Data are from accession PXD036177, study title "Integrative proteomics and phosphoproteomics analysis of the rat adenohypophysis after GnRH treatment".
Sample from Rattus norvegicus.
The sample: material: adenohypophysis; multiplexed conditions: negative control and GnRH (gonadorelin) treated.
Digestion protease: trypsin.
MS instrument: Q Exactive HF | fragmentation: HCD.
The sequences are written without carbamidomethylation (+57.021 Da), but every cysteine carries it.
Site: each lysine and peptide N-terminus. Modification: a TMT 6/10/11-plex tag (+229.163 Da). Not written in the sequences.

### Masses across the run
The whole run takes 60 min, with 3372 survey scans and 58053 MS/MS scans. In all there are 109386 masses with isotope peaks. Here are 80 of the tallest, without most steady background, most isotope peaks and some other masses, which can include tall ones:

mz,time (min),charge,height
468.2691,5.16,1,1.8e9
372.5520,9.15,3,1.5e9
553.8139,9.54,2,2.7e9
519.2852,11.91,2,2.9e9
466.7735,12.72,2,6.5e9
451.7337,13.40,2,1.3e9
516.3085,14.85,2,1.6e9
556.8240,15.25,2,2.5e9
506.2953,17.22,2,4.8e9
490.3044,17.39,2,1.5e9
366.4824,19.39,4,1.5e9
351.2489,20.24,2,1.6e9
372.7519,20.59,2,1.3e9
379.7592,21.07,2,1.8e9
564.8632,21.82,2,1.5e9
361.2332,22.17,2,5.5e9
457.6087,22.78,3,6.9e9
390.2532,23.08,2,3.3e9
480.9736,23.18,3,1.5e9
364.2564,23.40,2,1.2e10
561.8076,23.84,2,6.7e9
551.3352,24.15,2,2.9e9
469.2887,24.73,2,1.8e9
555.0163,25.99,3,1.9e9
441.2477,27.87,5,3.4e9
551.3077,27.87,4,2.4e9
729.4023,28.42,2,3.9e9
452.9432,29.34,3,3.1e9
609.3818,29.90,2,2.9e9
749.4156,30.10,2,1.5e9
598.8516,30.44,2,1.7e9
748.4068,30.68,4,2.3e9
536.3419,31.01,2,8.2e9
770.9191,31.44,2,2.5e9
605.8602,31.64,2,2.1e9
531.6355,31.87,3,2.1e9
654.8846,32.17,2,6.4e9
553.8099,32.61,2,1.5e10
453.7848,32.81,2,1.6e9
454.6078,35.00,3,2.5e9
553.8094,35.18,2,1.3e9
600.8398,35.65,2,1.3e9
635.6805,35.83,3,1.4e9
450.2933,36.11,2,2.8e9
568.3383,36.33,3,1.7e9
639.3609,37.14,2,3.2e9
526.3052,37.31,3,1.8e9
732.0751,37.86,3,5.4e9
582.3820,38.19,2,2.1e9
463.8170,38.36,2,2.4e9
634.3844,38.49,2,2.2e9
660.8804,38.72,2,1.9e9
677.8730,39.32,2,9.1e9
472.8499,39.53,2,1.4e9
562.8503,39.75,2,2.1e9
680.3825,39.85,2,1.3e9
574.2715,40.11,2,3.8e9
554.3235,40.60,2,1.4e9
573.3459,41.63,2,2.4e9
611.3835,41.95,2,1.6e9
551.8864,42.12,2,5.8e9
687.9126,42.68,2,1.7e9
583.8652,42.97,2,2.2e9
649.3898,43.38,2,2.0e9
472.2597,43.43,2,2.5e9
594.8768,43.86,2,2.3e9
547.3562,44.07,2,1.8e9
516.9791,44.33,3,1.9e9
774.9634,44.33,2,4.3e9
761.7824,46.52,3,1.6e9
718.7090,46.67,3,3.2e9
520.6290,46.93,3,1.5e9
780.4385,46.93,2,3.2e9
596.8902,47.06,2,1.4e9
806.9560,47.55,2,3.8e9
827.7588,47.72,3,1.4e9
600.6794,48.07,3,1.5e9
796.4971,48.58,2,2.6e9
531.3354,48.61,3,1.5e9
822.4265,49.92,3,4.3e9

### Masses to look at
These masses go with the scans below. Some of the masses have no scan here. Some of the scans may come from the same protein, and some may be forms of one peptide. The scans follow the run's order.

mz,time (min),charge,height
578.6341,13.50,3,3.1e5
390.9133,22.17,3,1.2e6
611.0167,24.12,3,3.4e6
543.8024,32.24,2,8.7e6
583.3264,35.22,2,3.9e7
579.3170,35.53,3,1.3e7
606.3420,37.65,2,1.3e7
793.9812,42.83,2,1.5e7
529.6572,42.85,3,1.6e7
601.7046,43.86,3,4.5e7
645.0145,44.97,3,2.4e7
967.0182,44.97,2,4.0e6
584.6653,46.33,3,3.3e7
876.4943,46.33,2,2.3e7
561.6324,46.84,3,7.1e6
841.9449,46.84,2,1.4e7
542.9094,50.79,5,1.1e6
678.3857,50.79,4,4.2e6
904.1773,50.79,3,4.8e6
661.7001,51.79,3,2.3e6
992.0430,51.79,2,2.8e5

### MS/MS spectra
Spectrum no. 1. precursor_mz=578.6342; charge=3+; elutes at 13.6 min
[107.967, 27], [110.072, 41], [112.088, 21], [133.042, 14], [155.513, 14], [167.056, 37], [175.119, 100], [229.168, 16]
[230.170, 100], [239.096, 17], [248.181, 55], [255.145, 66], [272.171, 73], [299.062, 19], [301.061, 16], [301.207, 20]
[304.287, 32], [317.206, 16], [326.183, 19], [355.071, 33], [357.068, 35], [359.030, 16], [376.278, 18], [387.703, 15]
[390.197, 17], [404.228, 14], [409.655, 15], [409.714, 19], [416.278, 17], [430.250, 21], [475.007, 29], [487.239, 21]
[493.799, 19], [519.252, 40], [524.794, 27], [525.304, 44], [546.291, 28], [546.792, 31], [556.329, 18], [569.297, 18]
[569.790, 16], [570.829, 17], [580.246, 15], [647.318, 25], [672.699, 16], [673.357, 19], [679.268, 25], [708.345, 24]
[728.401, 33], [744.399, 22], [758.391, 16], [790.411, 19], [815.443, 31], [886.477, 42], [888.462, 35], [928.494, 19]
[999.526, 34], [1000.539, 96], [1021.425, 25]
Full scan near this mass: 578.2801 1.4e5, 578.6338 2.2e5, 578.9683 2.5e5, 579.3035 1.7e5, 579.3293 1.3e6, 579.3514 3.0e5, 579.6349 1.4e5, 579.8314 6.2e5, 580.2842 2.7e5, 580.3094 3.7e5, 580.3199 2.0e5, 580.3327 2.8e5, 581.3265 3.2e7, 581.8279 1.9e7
Proposed sequence: no reliable match

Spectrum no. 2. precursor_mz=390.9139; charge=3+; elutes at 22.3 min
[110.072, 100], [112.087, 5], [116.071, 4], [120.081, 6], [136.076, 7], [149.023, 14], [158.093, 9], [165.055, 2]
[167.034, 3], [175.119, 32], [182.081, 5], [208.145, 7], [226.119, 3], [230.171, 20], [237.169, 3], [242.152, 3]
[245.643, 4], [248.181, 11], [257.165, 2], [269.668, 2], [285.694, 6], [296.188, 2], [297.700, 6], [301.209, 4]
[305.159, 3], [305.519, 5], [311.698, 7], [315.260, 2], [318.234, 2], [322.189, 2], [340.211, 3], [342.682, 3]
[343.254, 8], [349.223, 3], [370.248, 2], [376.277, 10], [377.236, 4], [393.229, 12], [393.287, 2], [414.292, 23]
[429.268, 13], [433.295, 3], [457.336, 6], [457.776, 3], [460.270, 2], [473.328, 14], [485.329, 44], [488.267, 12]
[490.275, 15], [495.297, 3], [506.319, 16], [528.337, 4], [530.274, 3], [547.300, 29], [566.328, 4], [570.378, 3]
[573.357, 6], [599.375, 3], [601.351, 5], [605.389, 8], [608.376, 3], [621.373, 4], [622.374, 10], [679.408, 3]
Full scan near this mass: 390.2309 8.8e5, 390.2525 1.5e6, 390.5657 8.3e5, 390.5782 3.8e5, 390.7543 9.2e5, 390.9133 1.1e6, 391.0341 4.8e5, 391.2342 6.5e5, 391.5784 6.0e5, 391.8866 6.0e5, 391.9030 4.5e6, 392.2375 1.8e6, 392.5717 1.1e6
Proposed sequence: GGSGLPPK - strong
Peaks accounted for:
- intact tag, 230.17
- y2, 473.33
- b4, 488.27
- y1, 376.28
- a5, 573.36
- y3^2, 285.69
- b5, 601.35
- y2^2, 237.17
- y3, 570.38
- a4, 460.27

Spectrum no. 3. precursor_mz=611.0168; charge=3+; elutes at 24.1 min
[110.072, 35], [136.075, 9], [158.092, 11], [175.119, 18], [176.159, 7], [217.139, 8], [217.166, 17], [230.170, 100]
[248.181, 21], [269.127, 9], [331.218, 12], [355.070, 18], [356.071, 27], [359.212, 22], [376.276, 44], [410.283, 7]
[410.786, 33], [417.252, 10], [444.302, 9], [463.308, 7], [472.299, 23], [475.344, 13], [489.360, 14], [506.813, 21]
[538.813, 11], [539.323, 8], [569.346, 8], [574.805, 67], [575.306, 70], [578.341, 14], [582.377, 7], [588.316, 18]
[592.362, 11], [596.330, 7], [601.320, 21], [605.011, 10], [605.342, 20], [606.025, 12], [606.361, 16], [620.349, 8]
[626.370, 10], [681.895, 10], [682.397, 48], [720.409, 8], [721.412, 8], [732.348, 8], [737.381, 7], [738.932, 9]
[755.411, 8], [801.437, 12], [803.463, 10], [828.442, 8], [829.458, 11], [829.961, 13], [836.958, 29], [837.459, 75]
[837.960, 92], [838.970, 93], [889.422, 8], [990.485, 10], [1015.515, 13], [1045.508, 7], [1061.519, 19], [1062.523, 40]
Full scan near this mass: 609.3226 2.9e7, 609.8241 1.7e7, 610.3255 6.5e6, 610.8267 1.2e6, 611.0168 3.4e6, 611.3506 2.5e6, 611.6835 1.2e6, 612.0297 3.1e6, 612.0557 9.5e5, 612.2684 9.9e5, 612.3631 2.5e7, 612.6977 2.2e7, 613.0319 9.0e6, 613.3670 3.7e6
Proposed sequence: GNGNKFYSEK - strong
Peaks accounted for:
- intact tag, 230.17
- y1, 376.28
- parent-NH3^3, 605.34
- b6^2, 538.81
- parent-H2O^3, 605.01
- imm Y, 136.08
- y4, 755.41
- b7^2, 620.35

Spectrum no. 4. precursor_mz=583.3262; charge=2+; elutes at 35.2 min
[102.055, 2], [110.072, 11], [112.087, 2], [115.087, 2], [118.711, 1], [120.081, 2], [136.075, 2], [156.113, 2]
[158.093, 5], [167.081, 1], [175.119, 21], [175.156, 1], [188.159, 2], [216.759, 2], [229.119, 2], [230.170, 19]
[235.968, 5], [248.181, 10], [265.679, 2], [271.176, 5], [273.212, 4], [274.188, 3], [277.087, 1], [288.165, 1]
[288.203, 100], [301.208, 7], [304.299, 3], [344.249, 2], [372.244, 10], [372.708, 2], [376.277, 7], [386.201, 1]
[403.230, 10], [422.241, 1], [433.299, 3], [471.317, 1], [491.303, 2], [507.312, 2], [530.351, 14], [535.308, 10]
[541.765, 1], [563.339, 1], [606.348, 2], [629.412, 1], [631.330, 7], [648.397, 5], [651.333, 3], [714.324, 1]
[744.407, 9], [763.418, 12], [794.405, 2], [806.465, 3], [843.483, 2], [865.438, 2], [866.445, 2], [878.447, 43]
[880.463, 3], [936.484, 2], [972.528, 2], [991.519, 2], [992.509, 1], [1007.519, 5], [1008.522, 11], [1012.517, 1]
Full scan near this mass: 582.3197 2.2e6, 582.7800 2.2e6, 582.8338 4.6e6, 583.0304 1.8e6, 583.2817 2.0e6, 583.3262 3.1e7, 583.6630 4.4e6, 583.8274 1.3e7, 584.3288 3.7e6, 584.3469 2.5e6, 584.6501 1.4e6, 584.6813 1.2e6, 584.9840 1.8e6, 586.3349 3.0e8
Proposed sequence: AAYLDDLR - very strong
Peaks accounted for:
- y2, 288.20
- b6, 878.45
- y1, 175.12
- intact tag, 230.17
- b5, 763.42
- b2, 372.24
- y3, 403.23
- b3, 535.31
- b1, 301.21
- b4, 648.40
- y1-NH3, 158.09
- y2-NH3, 271.18
- a1, 273.21
- y7 iso1, 866.45
- y7, 865.44
- imm Y, 136.08
- a2, 344.25
- internal LD, 229.12
- imm R-NH3, 112.09
- a3, 507.31
- y6, 794.41
- b7, 991.52
- y3-NH3, 386.20

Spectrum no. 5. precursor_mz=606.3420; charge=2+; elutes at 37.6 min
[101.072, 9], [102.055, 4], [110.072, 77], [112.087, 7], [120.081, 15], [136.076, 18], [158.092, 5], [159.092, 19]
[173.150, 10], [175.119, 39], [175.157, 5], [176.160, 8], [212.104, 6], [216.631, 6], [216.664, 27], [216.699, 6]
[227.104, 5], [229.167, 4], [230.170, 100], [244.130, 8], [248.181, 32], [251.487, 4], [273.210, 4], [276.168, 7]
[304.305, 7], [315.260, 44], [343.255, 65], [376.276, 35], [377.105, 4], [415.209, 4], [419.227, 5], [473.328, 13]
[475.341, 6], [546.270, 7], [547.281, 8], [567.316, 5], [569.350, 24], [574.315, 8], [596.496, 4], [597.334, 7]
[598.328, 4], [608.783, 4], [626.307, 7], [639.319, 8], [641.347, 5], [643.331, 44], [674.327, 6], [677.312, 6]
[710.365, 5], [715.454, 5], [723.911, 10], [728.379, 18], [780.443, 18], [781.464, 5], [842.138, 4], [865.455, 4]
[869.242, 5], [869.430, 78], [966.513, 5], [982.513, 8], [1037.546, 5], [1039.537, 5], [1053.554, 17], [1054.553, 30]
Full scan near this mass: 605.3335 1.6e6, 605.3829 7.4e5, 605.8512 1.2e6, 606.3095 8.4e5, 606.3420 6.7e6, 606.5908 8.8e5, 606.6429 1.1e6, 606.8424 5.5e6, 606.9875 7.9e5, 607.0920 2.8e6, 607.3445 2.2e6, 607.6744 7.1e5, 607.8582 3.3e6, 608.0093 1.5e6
Proposed sequence: LPEPNWAR - very strong
Peaks accounted for:
- intact tag, 230.17
- y7, 869.43
- b1, 343.26
- y5, 643.33
- a1, 315.26
- y1, 175.12
- b3, 569.35
- imm W, 159.09
- b5, 780.44
- y4, 546.27
- imm R-NH3, 112.09
- y5-NH3, 626.31
- parent-H2O^2, 597.33
- y1-NH3, 158.09
- b7, 1037.55
- b6, 966.51
- imm E, 102.06
- y3-NH3, 415.21

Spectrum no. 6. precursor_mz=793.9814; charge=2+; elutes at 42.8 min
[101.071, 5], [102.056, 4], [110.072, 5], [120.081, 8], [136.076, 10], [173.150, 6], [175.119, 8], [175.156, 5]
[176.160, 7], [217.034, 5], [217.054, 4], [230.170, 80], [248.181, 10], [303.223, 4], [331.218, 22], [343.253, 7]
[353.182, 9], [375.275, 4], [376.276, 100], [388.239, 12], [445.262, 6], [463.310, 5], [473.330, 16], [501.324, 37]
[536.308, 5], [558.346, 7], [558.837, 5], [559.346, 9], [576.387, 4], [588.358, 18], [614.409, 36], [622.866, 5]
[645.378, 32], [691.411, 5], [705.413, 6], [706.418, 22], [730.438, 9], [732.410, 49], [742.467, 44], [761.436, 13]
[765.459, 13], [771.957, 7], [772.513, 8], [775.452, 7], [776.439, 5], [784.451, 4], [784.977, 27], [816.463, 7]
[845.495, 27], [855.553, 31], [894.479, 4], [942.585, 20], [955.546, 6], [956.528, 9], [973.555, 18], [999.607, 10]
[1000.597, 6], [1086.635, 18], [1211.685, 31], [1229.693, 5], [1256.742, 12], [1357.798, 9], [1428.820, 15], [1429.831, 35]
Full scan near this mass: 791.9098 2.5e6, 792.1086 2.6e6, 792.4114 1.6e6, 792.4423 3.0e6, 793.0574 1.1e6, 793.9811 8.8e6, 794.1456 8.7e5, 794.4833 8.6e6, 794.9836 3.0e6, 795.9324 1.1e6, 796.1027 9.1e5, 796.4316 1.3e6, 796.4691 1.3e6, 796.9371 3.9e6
Proposed sequence: TGLLQLSGPDK - very strong
Peaks accounted for:
- y1, 376.28
- intact tag, 230.17
- y5, 732.41
- b5, 742.47
- b3, 501.32
- b4, 614.41
- y4, 645.38
- b6, 855.55
- b10, 1211.69
- parent-H2O^2, 784.98
- y6, 845.50
- b1, 331.22
- b7, 942.59
- y3, 588.36
- y7, 973.56
- y8, 1086.64
- a3, 473.33
- y10, 1256.74
- b2, 388.24
- b8, 999.61
- y7-NH3, 956.53
- y7-H2O, 955.55
- imm Q, 101.07
- a1, 303.22

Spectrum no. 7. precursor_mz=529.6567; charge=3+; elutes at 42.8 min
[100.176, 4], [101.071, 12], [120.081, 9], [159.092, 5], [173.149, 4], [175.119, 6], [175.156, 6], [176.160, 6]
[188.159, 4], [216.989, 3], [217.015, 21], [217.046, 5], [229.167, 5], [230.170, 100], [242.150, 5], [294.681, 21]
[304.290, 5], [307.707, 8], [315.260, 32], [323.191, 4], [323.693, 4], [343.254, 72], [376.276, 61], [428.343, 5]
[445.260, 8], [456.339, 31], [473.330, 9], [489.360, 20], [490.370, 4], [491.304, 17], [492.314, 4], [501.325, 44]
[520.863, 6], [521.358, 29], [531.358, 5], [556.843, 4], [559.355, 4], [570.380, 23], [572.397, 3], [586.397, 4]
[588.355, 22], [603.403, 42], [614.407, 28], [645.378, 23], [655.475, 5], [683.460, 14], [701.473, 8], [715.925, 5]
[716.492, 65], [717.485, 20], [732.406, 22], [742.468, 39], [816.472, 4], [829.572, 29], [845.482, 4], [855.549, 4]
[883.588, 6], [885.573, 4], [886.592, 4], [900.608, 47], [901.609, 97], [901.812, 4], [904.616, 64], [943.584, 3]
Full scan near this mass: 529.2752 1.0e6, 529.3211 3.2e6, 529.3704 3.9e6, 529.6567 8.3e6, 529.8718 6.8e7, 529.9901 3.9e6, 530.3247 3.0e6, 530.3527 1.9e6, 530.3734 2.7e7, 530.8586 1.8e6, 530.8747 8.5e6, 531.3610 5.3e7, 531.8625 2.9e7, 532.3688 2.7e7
Same neutral mass as scan 6, in a different charge state and at about the same time. Recurring here: scan 6's b4, b5, b6, y1, y3, y4, y5 and y6.
Proposed sequence: TGLLQLSGPDK - very strong
Peaks accounted for:
- intact tag, 230.17
- y1, 376.28
- b3, 501.33
- b5, 742.47
- b4, 614.41
- y4, 645.38
- y3, 588.36
- y5, 732.41
- y3^2, 294.68
- y2, 491.30
- imm Q, 101.07
- a3, 473.33
- y6, 845.48
- b6, 855.55
- y4^2, 323.19

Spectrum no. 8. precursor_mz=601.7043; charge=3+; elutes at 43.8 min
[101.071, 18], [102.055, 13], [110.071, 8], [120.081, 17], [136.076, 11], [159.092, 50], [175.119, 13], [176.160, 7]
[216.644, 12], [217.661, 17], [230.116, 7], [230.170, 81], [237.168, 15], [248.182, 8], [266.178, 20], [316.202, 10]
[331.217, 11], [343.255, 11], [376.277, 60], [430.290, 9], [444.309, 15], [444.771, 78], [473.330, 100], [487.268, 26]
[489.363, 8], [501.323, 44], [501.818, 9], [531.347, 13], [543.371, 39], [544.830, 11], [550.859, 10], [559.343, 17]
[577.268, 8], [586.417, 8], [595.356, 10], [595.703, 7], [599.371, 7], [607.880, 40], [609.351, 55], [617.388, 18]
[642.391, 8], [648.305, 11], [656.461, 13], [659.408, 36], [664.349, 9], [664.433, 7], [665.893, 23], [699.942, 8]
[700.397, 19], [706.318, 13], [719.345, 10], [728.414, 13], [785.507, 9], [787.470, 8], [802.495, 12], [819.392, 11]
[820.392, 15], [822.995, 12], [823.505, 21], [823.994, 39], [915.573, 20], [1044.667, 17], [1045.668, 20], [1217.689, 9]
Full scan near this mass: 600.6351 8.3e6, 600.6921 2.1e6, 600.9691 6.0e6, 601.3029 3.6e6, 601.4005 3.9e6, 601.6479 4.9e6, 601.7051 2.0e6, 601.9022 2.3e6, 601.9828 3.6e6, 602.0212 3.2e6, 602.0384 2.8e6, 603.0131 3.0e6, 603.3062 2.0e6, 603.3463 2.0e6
Proposed sequence: KWDLSELPK - very strong
Peaks accounted for:
- y2, 473.33
- intact tag, 230.17
- b3^2, 444.77
- y1, 376.28
- b6^2, 609.35
- imm W, 159.09
- b7^2, 665.89
- y6, 915.57
- y2^2, 237.17
- imm E, 102.06
- y5, 802.50
- b5^2, 544.83
- b6, 1217.69
- y3, 586.42
- parent-H2O^3, 595.70

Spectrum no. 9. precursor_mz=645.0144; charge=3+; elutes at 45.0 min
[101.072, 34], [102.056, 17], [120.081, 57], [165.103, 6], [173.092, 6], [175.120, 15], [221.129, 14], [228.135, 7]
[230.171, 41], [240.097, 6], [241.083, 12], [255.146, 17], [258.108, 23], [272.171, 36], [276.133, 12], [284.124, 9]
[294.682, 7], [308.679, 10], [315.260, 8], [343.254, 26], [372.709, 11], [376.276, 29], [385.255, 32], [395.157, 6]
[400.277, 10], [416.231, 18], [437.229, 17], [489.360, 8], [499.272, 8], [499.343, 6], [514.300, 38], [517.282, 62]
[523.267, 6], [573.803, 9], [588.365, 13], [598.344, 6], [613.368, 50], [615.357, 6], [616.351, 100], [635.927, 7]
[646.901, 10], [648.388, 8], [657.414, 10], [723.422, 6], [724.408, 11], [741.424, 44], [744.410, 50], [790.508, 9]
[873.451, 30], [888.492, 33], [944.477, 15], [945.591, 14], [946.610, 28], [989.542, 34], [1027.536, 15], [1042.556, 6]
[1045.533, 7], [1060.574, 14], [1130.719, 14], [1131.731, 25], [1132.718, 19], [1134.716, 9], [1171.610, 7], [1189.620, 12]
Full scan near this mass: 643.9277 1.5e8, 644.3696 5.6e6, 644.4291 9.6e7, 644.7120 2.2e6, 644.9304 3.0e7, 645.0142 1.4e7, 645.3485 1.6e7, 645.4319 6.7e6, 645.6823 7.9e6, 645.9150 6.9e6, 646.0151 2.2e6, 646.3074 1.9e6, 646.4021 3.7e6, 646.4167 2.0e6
Proposed sequence: ADTVQEATFQVELPR - very strong
Peaks accounted for:
- b4, 616.35
- b3, 517.28
- imm F, 120.08
- b5, 744.41
- y5, 613.37
- y6, 741.42
- intact tag, 230.17
- y4, 514.30
- y2, 272.17
- imm Q, 101.07
- y8, 989.54
- y7, 888.49
- y3, 385.26
- b6, 873.45
- internal QE, 258.11
- b2, 416.23
- y2-NH3, 255.15
- imm E, 102.06
- y1, 175.12
- b7, 944.48
- b8-H2O, 1027.54
- y9, 1060.57
- y10, 1189.62
- internal FQ, 276.13
- y6-NH3, 724.41
- b3-H2O, 499.27
- b8, 1045.53
- internal VQ, 228.14
- y10-H2O, 1171.61
- y6-H2O, 723.42
- b4-H2O, 598.34
- internal AT, 173.09
- y9-H2O, 1042.56
- internal QE-H2O, 240.10

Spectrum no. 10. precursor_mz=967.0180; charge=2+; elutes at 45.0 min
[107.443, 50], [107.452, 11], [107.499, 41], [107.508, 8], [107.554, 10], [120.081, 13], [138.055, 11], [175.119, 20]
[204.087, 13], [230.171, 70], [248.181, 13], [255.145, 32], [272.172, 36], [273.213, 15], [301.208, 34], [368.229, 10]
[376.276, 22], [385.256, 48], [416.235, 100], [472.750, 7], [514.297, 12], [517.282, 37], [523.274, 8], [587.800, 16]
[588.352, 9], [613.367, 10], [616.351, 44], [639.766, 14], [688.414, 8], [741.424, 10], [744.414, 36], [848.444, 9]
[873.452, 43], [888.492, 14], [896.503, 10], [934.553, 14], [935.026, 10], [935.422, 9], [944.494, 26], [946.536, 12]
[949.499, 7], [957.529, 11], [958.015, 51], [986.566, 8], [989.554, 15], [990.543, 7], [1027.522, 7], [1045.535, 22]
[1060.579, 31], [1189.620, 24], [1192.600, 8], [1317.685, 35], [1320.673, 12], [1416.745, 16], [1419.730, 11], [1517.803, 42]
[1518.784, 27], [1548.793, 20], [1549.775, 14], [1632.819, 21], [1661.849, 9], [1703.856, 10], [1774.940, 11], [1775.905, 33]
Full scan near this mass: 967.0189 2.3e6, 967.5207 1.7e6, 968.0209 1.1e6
The same neutral mass as scan 9, at another charge and at about the same time. Recurring here: scan 9's y3, y4, y5, y6, y7, y8, y9 and y10.
Proposed sequence: ADTVQEATFQVELPR - very strong
Peaks accounted for:
- b2, 416.24
- intact tag, 230.17
- parent-H2O^2, 958.02
- y3, 385.26
- b4, 616.35
- b6, 873.45
- y13, 1517.80
- b3, 517.28
- b5, 744.41
- y2, 272.17
- y11, 1317.69
- b1, 301.21
- y2-NH3, 255.15
- y9, 1060.58
- b7, 944.49
- y10, 1189.62
- b8, 1045.54
- y14, 1632.82
- b12, 1548.79
- y1, 175.12
- y12, 1416.75
- a1, 273.21
- y8, 989.55
- y7, 888.49
- imm F, 120.08
- y4, 514.30
- b10, 1320.67
- b11, 1419.73
- y5, 613.37
- y3-NH3, 368.23
- y6, 741.42
- b13, 1661.85
- a4, 588.35
- b9, 1192.60
- b8-H2O, 1027.52

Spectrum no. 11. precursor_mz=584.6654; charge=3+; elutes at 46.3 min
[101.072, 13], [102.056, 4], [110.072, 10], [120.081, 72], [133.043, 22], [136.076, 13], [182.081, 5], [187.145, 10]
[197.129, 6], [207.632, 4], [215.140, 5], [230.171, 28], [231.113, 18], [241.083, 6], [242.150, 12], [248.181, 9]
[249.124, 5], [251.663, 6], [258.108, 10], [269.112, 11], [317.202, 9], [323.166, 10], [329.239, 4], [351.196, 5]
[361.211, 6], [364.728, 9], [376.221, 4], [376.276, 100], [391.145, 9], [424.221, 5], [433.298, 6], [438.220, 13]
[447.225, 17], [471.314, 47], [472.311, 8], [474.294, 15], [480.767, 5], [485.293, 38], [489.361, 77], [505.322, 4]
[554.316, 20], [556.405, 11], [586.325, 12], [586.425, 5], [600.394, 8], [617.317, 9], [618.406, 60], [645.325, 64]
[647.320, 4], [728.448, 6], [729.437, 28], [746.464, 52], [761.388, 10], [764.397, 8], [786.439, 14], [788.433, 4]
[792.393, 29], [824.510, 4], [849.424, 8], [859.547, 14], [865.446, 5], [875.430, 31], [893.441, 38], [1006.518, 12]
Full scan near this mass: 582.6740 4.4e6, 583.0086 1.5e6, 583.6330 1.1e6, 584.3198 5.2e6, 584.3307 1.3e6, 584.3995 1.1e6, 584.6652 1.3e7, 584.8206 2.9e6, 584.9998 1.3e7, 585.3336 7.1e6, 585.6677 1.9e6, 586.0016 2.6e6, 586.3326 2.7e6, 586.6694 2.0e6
Proposed sequence: SPACFTLQELK - very strong
Peaks accounted for:
- y1, 376.28
- y2, 489.36
- imm F, 120.08
- b4, 645.33
- y3, 618.41
- y4, 746.46
- b3, 485.29
- b6, 893.44
- b6-H2O, 875.43
- b5, 792.39
- y4-NH3, 729.44
- intact tag, 230.17
- imm C(cam), 133.04
- internal FT-H2O, 231.11
- y5, 859.55
- imm Q, 101.07
- internal LQ, 242.15
- b7, 1006.52
- internal QE, 258.11
- internal TL-CO, 187.15
- b1, 317.20
- y4-H2O^2, 364.73
- y3-H2O, 600.39
- a5, 764.40
- internal TL-H2O, 197.13
- y4-H2O, 728.45
- a6, 865.45
- internal FT, 249.12
- internal TL, 215.14
- imm E, 102.06

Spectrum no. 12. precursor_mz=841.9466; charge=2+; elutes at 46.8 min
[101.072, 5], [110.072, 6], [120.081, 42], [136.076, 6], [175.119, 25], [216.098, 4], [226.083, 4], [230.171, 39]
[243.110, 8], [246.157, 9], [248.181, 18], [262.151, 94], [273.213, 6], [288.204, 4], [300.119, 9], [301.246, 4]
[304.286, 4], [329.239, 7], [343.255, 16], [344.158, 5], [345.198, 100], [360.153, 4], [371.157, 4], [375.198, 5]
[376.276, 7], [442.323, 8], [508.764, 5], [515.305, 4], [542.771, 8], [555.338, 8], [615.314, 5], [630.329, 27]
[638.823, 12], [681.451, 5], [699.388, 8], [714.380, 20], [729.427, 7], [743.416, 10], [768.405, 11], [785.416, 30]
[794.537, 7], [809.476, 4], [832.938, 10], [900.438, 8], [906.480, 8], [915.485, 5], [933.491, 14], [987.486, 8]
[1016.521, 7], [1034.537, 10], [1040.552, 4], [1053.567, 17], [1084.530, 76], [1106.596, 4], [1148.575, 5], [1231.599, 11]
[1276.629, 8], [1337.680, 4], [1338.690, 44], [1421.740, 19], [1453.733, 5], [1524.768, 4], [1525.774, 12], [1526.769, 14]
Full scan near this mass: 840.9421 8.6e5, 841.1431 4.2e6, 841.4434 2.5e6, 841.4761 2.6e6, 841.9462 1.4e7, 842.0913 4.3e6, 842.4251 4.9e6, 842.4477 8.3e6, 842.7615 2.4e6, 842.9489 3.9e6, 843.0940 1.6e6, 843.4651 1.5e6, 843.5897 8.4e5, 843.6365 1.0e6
Proposed sequence: N[Deamidated]GIDIYSLTVDSR - very strong
Peaks accounted for:
- b1, 345.20
- y2, 262.15
- y12, 1338.69
- intact tag, 230.17
- b4, 630.33
- y1, 175.12
- b11, 1421.74
- y9, 1053.57
- parent-H2O^2, 832.94
- b5, 743.42
- b6, 906.48
- imm Y, 136.08
- b3, 515.31
- y3-NH3, 360.15
- b8, 1106.60

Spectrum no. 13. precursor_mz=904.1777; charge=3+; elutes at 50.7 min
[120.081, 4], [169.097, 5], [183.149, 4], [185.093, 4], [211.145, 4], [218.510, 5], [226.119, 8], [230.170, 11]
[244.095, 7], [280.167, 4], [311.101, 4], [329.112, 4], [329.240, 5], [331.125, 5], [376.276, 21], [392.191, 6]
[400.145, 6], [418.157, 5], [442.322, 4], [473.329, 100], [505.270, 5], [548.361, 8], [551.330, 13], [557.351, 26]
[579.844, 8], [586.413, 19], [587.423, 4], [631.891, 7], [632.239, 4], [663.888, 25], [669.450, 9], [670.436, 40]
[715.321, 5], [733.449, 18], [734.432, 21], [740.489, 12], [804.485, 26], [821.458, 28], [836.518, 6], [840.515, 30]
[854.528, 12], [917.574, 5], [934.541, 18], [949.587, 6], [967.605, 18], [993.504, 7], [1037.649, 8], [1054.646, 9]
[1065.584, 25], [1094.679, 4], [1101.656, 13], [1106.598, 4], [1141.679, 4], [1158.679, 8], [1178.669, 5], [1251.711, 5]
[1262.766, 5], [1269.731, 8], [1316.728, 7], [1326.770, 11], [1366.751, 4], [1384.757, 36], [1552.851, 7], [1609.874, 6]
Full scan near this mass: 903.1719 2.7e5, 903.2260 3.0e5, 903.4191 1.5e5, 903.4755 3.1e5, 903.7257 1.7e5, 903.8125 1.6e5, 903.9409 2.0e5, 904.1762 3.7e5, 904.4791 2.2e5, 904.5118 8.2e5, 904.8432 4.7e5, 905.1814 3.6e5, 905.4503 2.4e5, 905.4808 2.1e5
Proposed sequence: VLDLPSLSSQDPAGPSLAM[Oxidation]LPK - very strong
Peaks accounted for:
- y2, 473.33
- b4, 670.44
- b11, 1384.76
- b3, 557.35
- y5, 804.49
- y11^2, 663.89
- y1, 376.28
- y3, 586.41
- y4, 733.45
- b7, 967.61
- y8, 1101.66
- y8^2, 551.33
- y5-CH4SO, 740.49
- b6, 854.53
- intact tag, 230.17
- y11, 1326.77
- b8, 1054.65
- y4-CH4SO, 669.45
- y9, 1158.68
- internal PAG, 226.12
- y9^2, 579.84
- b10, 1269.73
- b13, 1552.85
- internal QD, 244.10
- y11-CH4SO^2, 631.89
- b14, 1609.87
- b6-H2O, 836.52
- b7-H2O, 949.59
- internal SQD, 331.13
- internal PA, 169.10
- internal SSQD, 418.16
- y11-CH4SO, 1262.77
- b1, 329.24
- y6, 917.57
- b10-H2O, 1251.71
- internal LP-CO, 183.15
- y9-CH4SO, 1094.68
- b9, 1141.68
- b2, 442.32
- internal PS, 185.09
- internal LP, 211.15
- b11-H2O, 1366.75

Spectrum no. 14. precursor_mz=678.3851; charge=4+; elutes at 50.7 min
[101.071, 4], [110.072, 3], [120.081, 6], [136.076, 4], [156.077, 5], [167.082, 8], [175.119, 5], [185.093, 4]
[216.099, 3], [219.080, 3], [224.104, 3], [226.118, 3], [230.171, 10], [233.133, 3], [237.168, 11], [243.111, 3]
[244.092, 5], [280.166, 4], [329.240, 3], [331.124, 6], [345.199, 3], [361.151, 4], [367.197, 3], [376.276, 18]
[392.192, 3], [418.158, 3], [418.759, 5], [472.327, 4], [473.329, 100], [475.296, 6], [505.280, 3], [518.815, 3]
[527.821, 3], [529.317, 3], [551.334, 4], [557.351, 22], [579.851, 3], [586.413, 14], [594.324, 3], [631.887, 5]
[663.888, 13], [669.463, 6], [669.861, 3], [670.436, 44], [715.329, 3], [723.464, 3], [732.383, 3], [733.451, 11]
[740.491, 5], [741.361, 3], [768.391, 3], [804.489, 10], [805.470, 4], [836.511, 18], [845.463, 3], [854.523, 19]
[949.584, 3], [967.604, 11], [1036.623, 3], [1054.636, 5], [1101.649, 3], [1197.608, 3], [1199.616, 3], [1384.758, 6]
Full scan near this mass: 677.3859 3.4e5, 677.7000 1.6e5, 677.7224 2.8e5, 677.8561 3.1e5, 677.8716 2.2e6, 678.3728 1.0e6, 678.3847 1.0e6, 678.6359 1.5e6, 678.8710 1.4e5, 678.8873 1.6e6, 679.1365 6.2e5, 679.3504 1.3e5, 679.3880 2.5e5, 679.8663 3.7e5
The same neutral mass as scan 13, at another charge and at about the same time. Recurring here: scan 13's y1, y2, y3, y4, y5, y8, y8^2 and y11^2.
Proposed sequence: VLDLPSLSSQDPAGPSLAM[Oxidation]LPK - very strong
Peaks accounted for:
- y2, 473.33
- b4, 670.44
- b3, 557.35
- b6, 854.52
- b6-H2O, 836.51
- y1, 376.28
- y3, 586.41
- y11^2, 663.89
- b7, 967.60
- y2^2, 237.17
- y4, 733.45
- y5, 804.49
- intact tag, 230.17
- internal PS-H2O, 167.08
- b11, 1384.76
- internal SQD, 331.12
- y11-CH4SO^2, 631.89
- b8, 1054.64
- y5-CH4SO, 740.49
- internal QD, 244.09
- internal PS, 185.09
- y8^2, 551.33
- imm Q, 101.07
- internal SSQD, 418.16
- b7-H2O, 949.58
- internal PAG, 226.12
- b8-H2O, 1036.62
- internal AM[Oxidation], 219.08
- internal SQ, 216.10
- b1, 329.24
- y8, 1101.65

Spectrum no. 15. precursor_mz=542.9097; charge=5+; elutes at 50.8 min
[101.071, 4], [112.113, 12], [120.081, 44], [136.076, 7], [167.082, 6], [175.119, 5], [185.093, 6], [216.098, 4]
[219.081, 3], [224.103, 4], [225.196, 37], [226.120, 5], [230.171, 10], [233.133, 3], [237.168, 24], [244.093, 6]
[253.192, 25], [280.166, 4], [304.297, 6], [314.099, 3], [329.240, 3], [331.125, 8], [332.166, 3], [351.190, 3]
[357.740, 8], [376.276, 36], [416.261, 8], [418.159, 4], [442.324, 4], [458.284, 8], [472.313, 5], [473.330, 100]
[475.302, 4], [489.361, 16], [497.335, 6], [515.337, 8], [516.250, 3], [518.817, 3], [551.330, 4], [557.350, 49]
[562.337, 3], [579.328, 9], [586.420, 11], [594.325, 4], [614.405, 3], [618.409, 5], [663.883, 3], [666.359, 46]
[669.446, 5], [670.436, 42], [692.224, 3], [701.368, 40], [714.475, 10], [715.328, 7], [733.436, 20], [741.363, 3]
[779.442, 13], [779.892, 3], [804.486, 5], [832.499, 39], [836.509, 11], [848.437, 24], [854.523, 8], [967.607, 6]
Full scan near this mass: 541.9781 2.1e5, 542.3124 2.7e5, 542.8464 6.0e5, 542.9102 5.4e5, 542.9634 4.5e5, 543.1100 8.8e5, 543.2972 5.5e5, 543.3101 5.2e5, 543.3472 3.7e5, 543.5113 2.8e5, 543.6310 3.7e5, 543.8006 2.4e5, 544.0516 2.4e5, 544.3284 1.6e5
Same neutral mass as scan 14, at another charge and at about the same time. The peaks in common include scan 14's b7, y1, y2, y2^2, y3, y5, y8^2 and y11^2.
Proposed sequence: VLDLPSLSSQDPAGPSLAM[Oxidation]LPK - very strong
Peaks accounted for:
- y2, 473.33
- b3, 557.35
- b4, 670.44
- y1, 376.28
- y2^2, 237.17
- y3, 586.42
- b6-H2O, 836.51
- intact tag, 230.17
- internal SQD, 331.13
- b6, 854.52
- b7, 967.61
- y5, 804.49
- internal PAG, 226.12
- internal SSQD, 418.16
- y8^2, 551.33
- imm Q, 101.07
- b2, 442.32
- internal PSLAM[Oxidation], 516.25
- b1, 329.24
- y11^2, 663.88
- internal LAM[Oxidation], 332.17
Probable second peptide in the scan: ELNDFISYLQR, 3+, precursor 542.96. Ions: y1 175.12, y3 416.26, y4 579.33, y5 666.36, b4 701.37, y6 779.44, b5 848.44

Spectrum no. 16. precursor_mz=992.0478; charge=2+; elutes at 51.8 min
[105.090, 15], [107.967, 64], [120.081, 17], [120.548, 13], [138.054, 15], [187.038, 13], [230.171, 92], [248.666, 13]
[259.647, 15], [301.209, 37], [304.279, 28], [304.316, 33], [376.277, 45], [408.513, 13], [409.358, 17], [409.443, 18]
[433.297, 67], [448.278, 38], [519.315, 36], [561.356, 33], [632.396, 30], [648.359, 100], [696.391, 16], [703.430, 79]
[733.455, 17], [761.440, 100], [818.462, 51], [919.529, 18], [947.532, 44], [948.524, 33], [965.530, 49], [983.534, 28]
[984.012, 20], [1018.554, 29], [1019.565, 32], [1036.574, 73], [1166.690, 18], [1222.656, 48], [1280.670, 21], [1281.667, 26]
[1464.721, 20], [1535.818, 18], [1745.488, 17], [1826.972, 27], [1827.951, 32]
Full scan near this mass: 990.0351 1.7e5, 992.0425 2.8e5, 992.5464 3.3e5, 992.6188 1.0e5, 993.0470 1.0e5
Proposed sequence: AFAELWAFDAAQGK - very strong
Peaks accounted for:
- b5, 761.44
- b4, 648.36
- intact tag, 230.17
- y5, 703.43
- y8, 1036.57
- y2, 433.30
- y6, 818.46
- y7, 965.53
- y9, 1222.66
- y1, 376.28
- b6, 947.53
- b2, 448.28
- b1, 301.21
- b3, 519.32
- y3, 561.36
- b7 iso1, 1019.57
- y4, 632.40
- b7, 1018.55
- parent-NH3^2, 983.53
- b9 iso1, 1281.67
- b9, 1280.67
- a6, 919.53
- y12, 1535.82
- imm F, 120.08

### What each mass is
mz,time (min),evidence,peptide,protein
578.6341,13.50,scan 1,unassigned,-
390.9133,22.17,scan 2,GGSGLPPK,Ddx17
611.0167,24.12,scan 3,GNGNKFYSEK,Ambp
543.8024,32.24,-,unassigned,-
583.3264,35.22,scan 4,AAYLDDLR,Rabggta
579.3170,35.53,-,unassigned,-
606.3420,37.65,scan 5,LPEPNWAR,Rabggta
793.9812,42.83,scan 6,TGLLQLSGPDK,Itih4
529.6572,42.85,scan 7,TGLLQLSGPDK,Itih4
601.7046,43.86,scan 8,KWDLSELPK,Ddx17
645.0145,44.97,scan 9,ADTVQEATFQVELPR,Itih4
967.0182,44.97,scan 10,ADTVQEATFQVELPR,Itih4
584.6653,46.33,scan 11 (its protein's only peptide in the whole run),SPACFTLQELK,Rangap1 (rests on one peptide)
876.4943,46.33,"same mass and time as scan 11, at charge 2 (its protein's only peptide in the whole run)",SPACFTLQELK,Rangap1 (rests on one peptide)
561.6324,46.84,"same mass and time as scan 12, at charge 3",N[Deamidated]GIDIYSLTVDSR,Itih4
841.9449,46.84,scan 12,N[Deamidated]GIDIYSLTVDSR,Itih4
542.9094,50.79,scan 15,VLDLPSLSSQDPAGPSLAM[Oxidation]LPK,Itih4
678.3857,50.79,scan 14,VLDLPSLSSQDPAGPSLAM[Oxidation]LPK,Itih4
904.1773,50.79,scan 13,VLDLPSLSSQDPAGPSLAM[Oxidation]LPK,Itih4
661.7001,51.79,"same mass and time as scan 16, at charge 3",AFAELWAFDAAQGK,Ambp
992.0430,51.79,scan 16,AFAELWAFDAAQGK,Ambp

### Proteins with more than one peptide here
- Scans 2 and 8: 2 peptides of RNA helicase (Ddx17, A6HSS3). These scans cover residues 22-29 and 42-50 of its 652 residues.
- Scans 3 and 16: 2 peptides of Protein AMBP (Ambp, Q64240). These scans cover residues 297-310 and 321-330 of its 349 residues.
- Scans 4 and 5: 2 peptides of Geranylgeranyl transferase type-2 subunit alpha (Rabggta, Q08602). These scans cover residues 120-127 and 419-426 of its 567 residues.
- Scans 6, 7, 9, 10, 12, 13, 14 and 15: 4 peptides of Inter alpha-trypsin inhibitor, heavy chain 4 (Itih4, F7EYF5). These scans cover residues 31-43, 61-75, 700-721 and 841-851 of its 933 residues.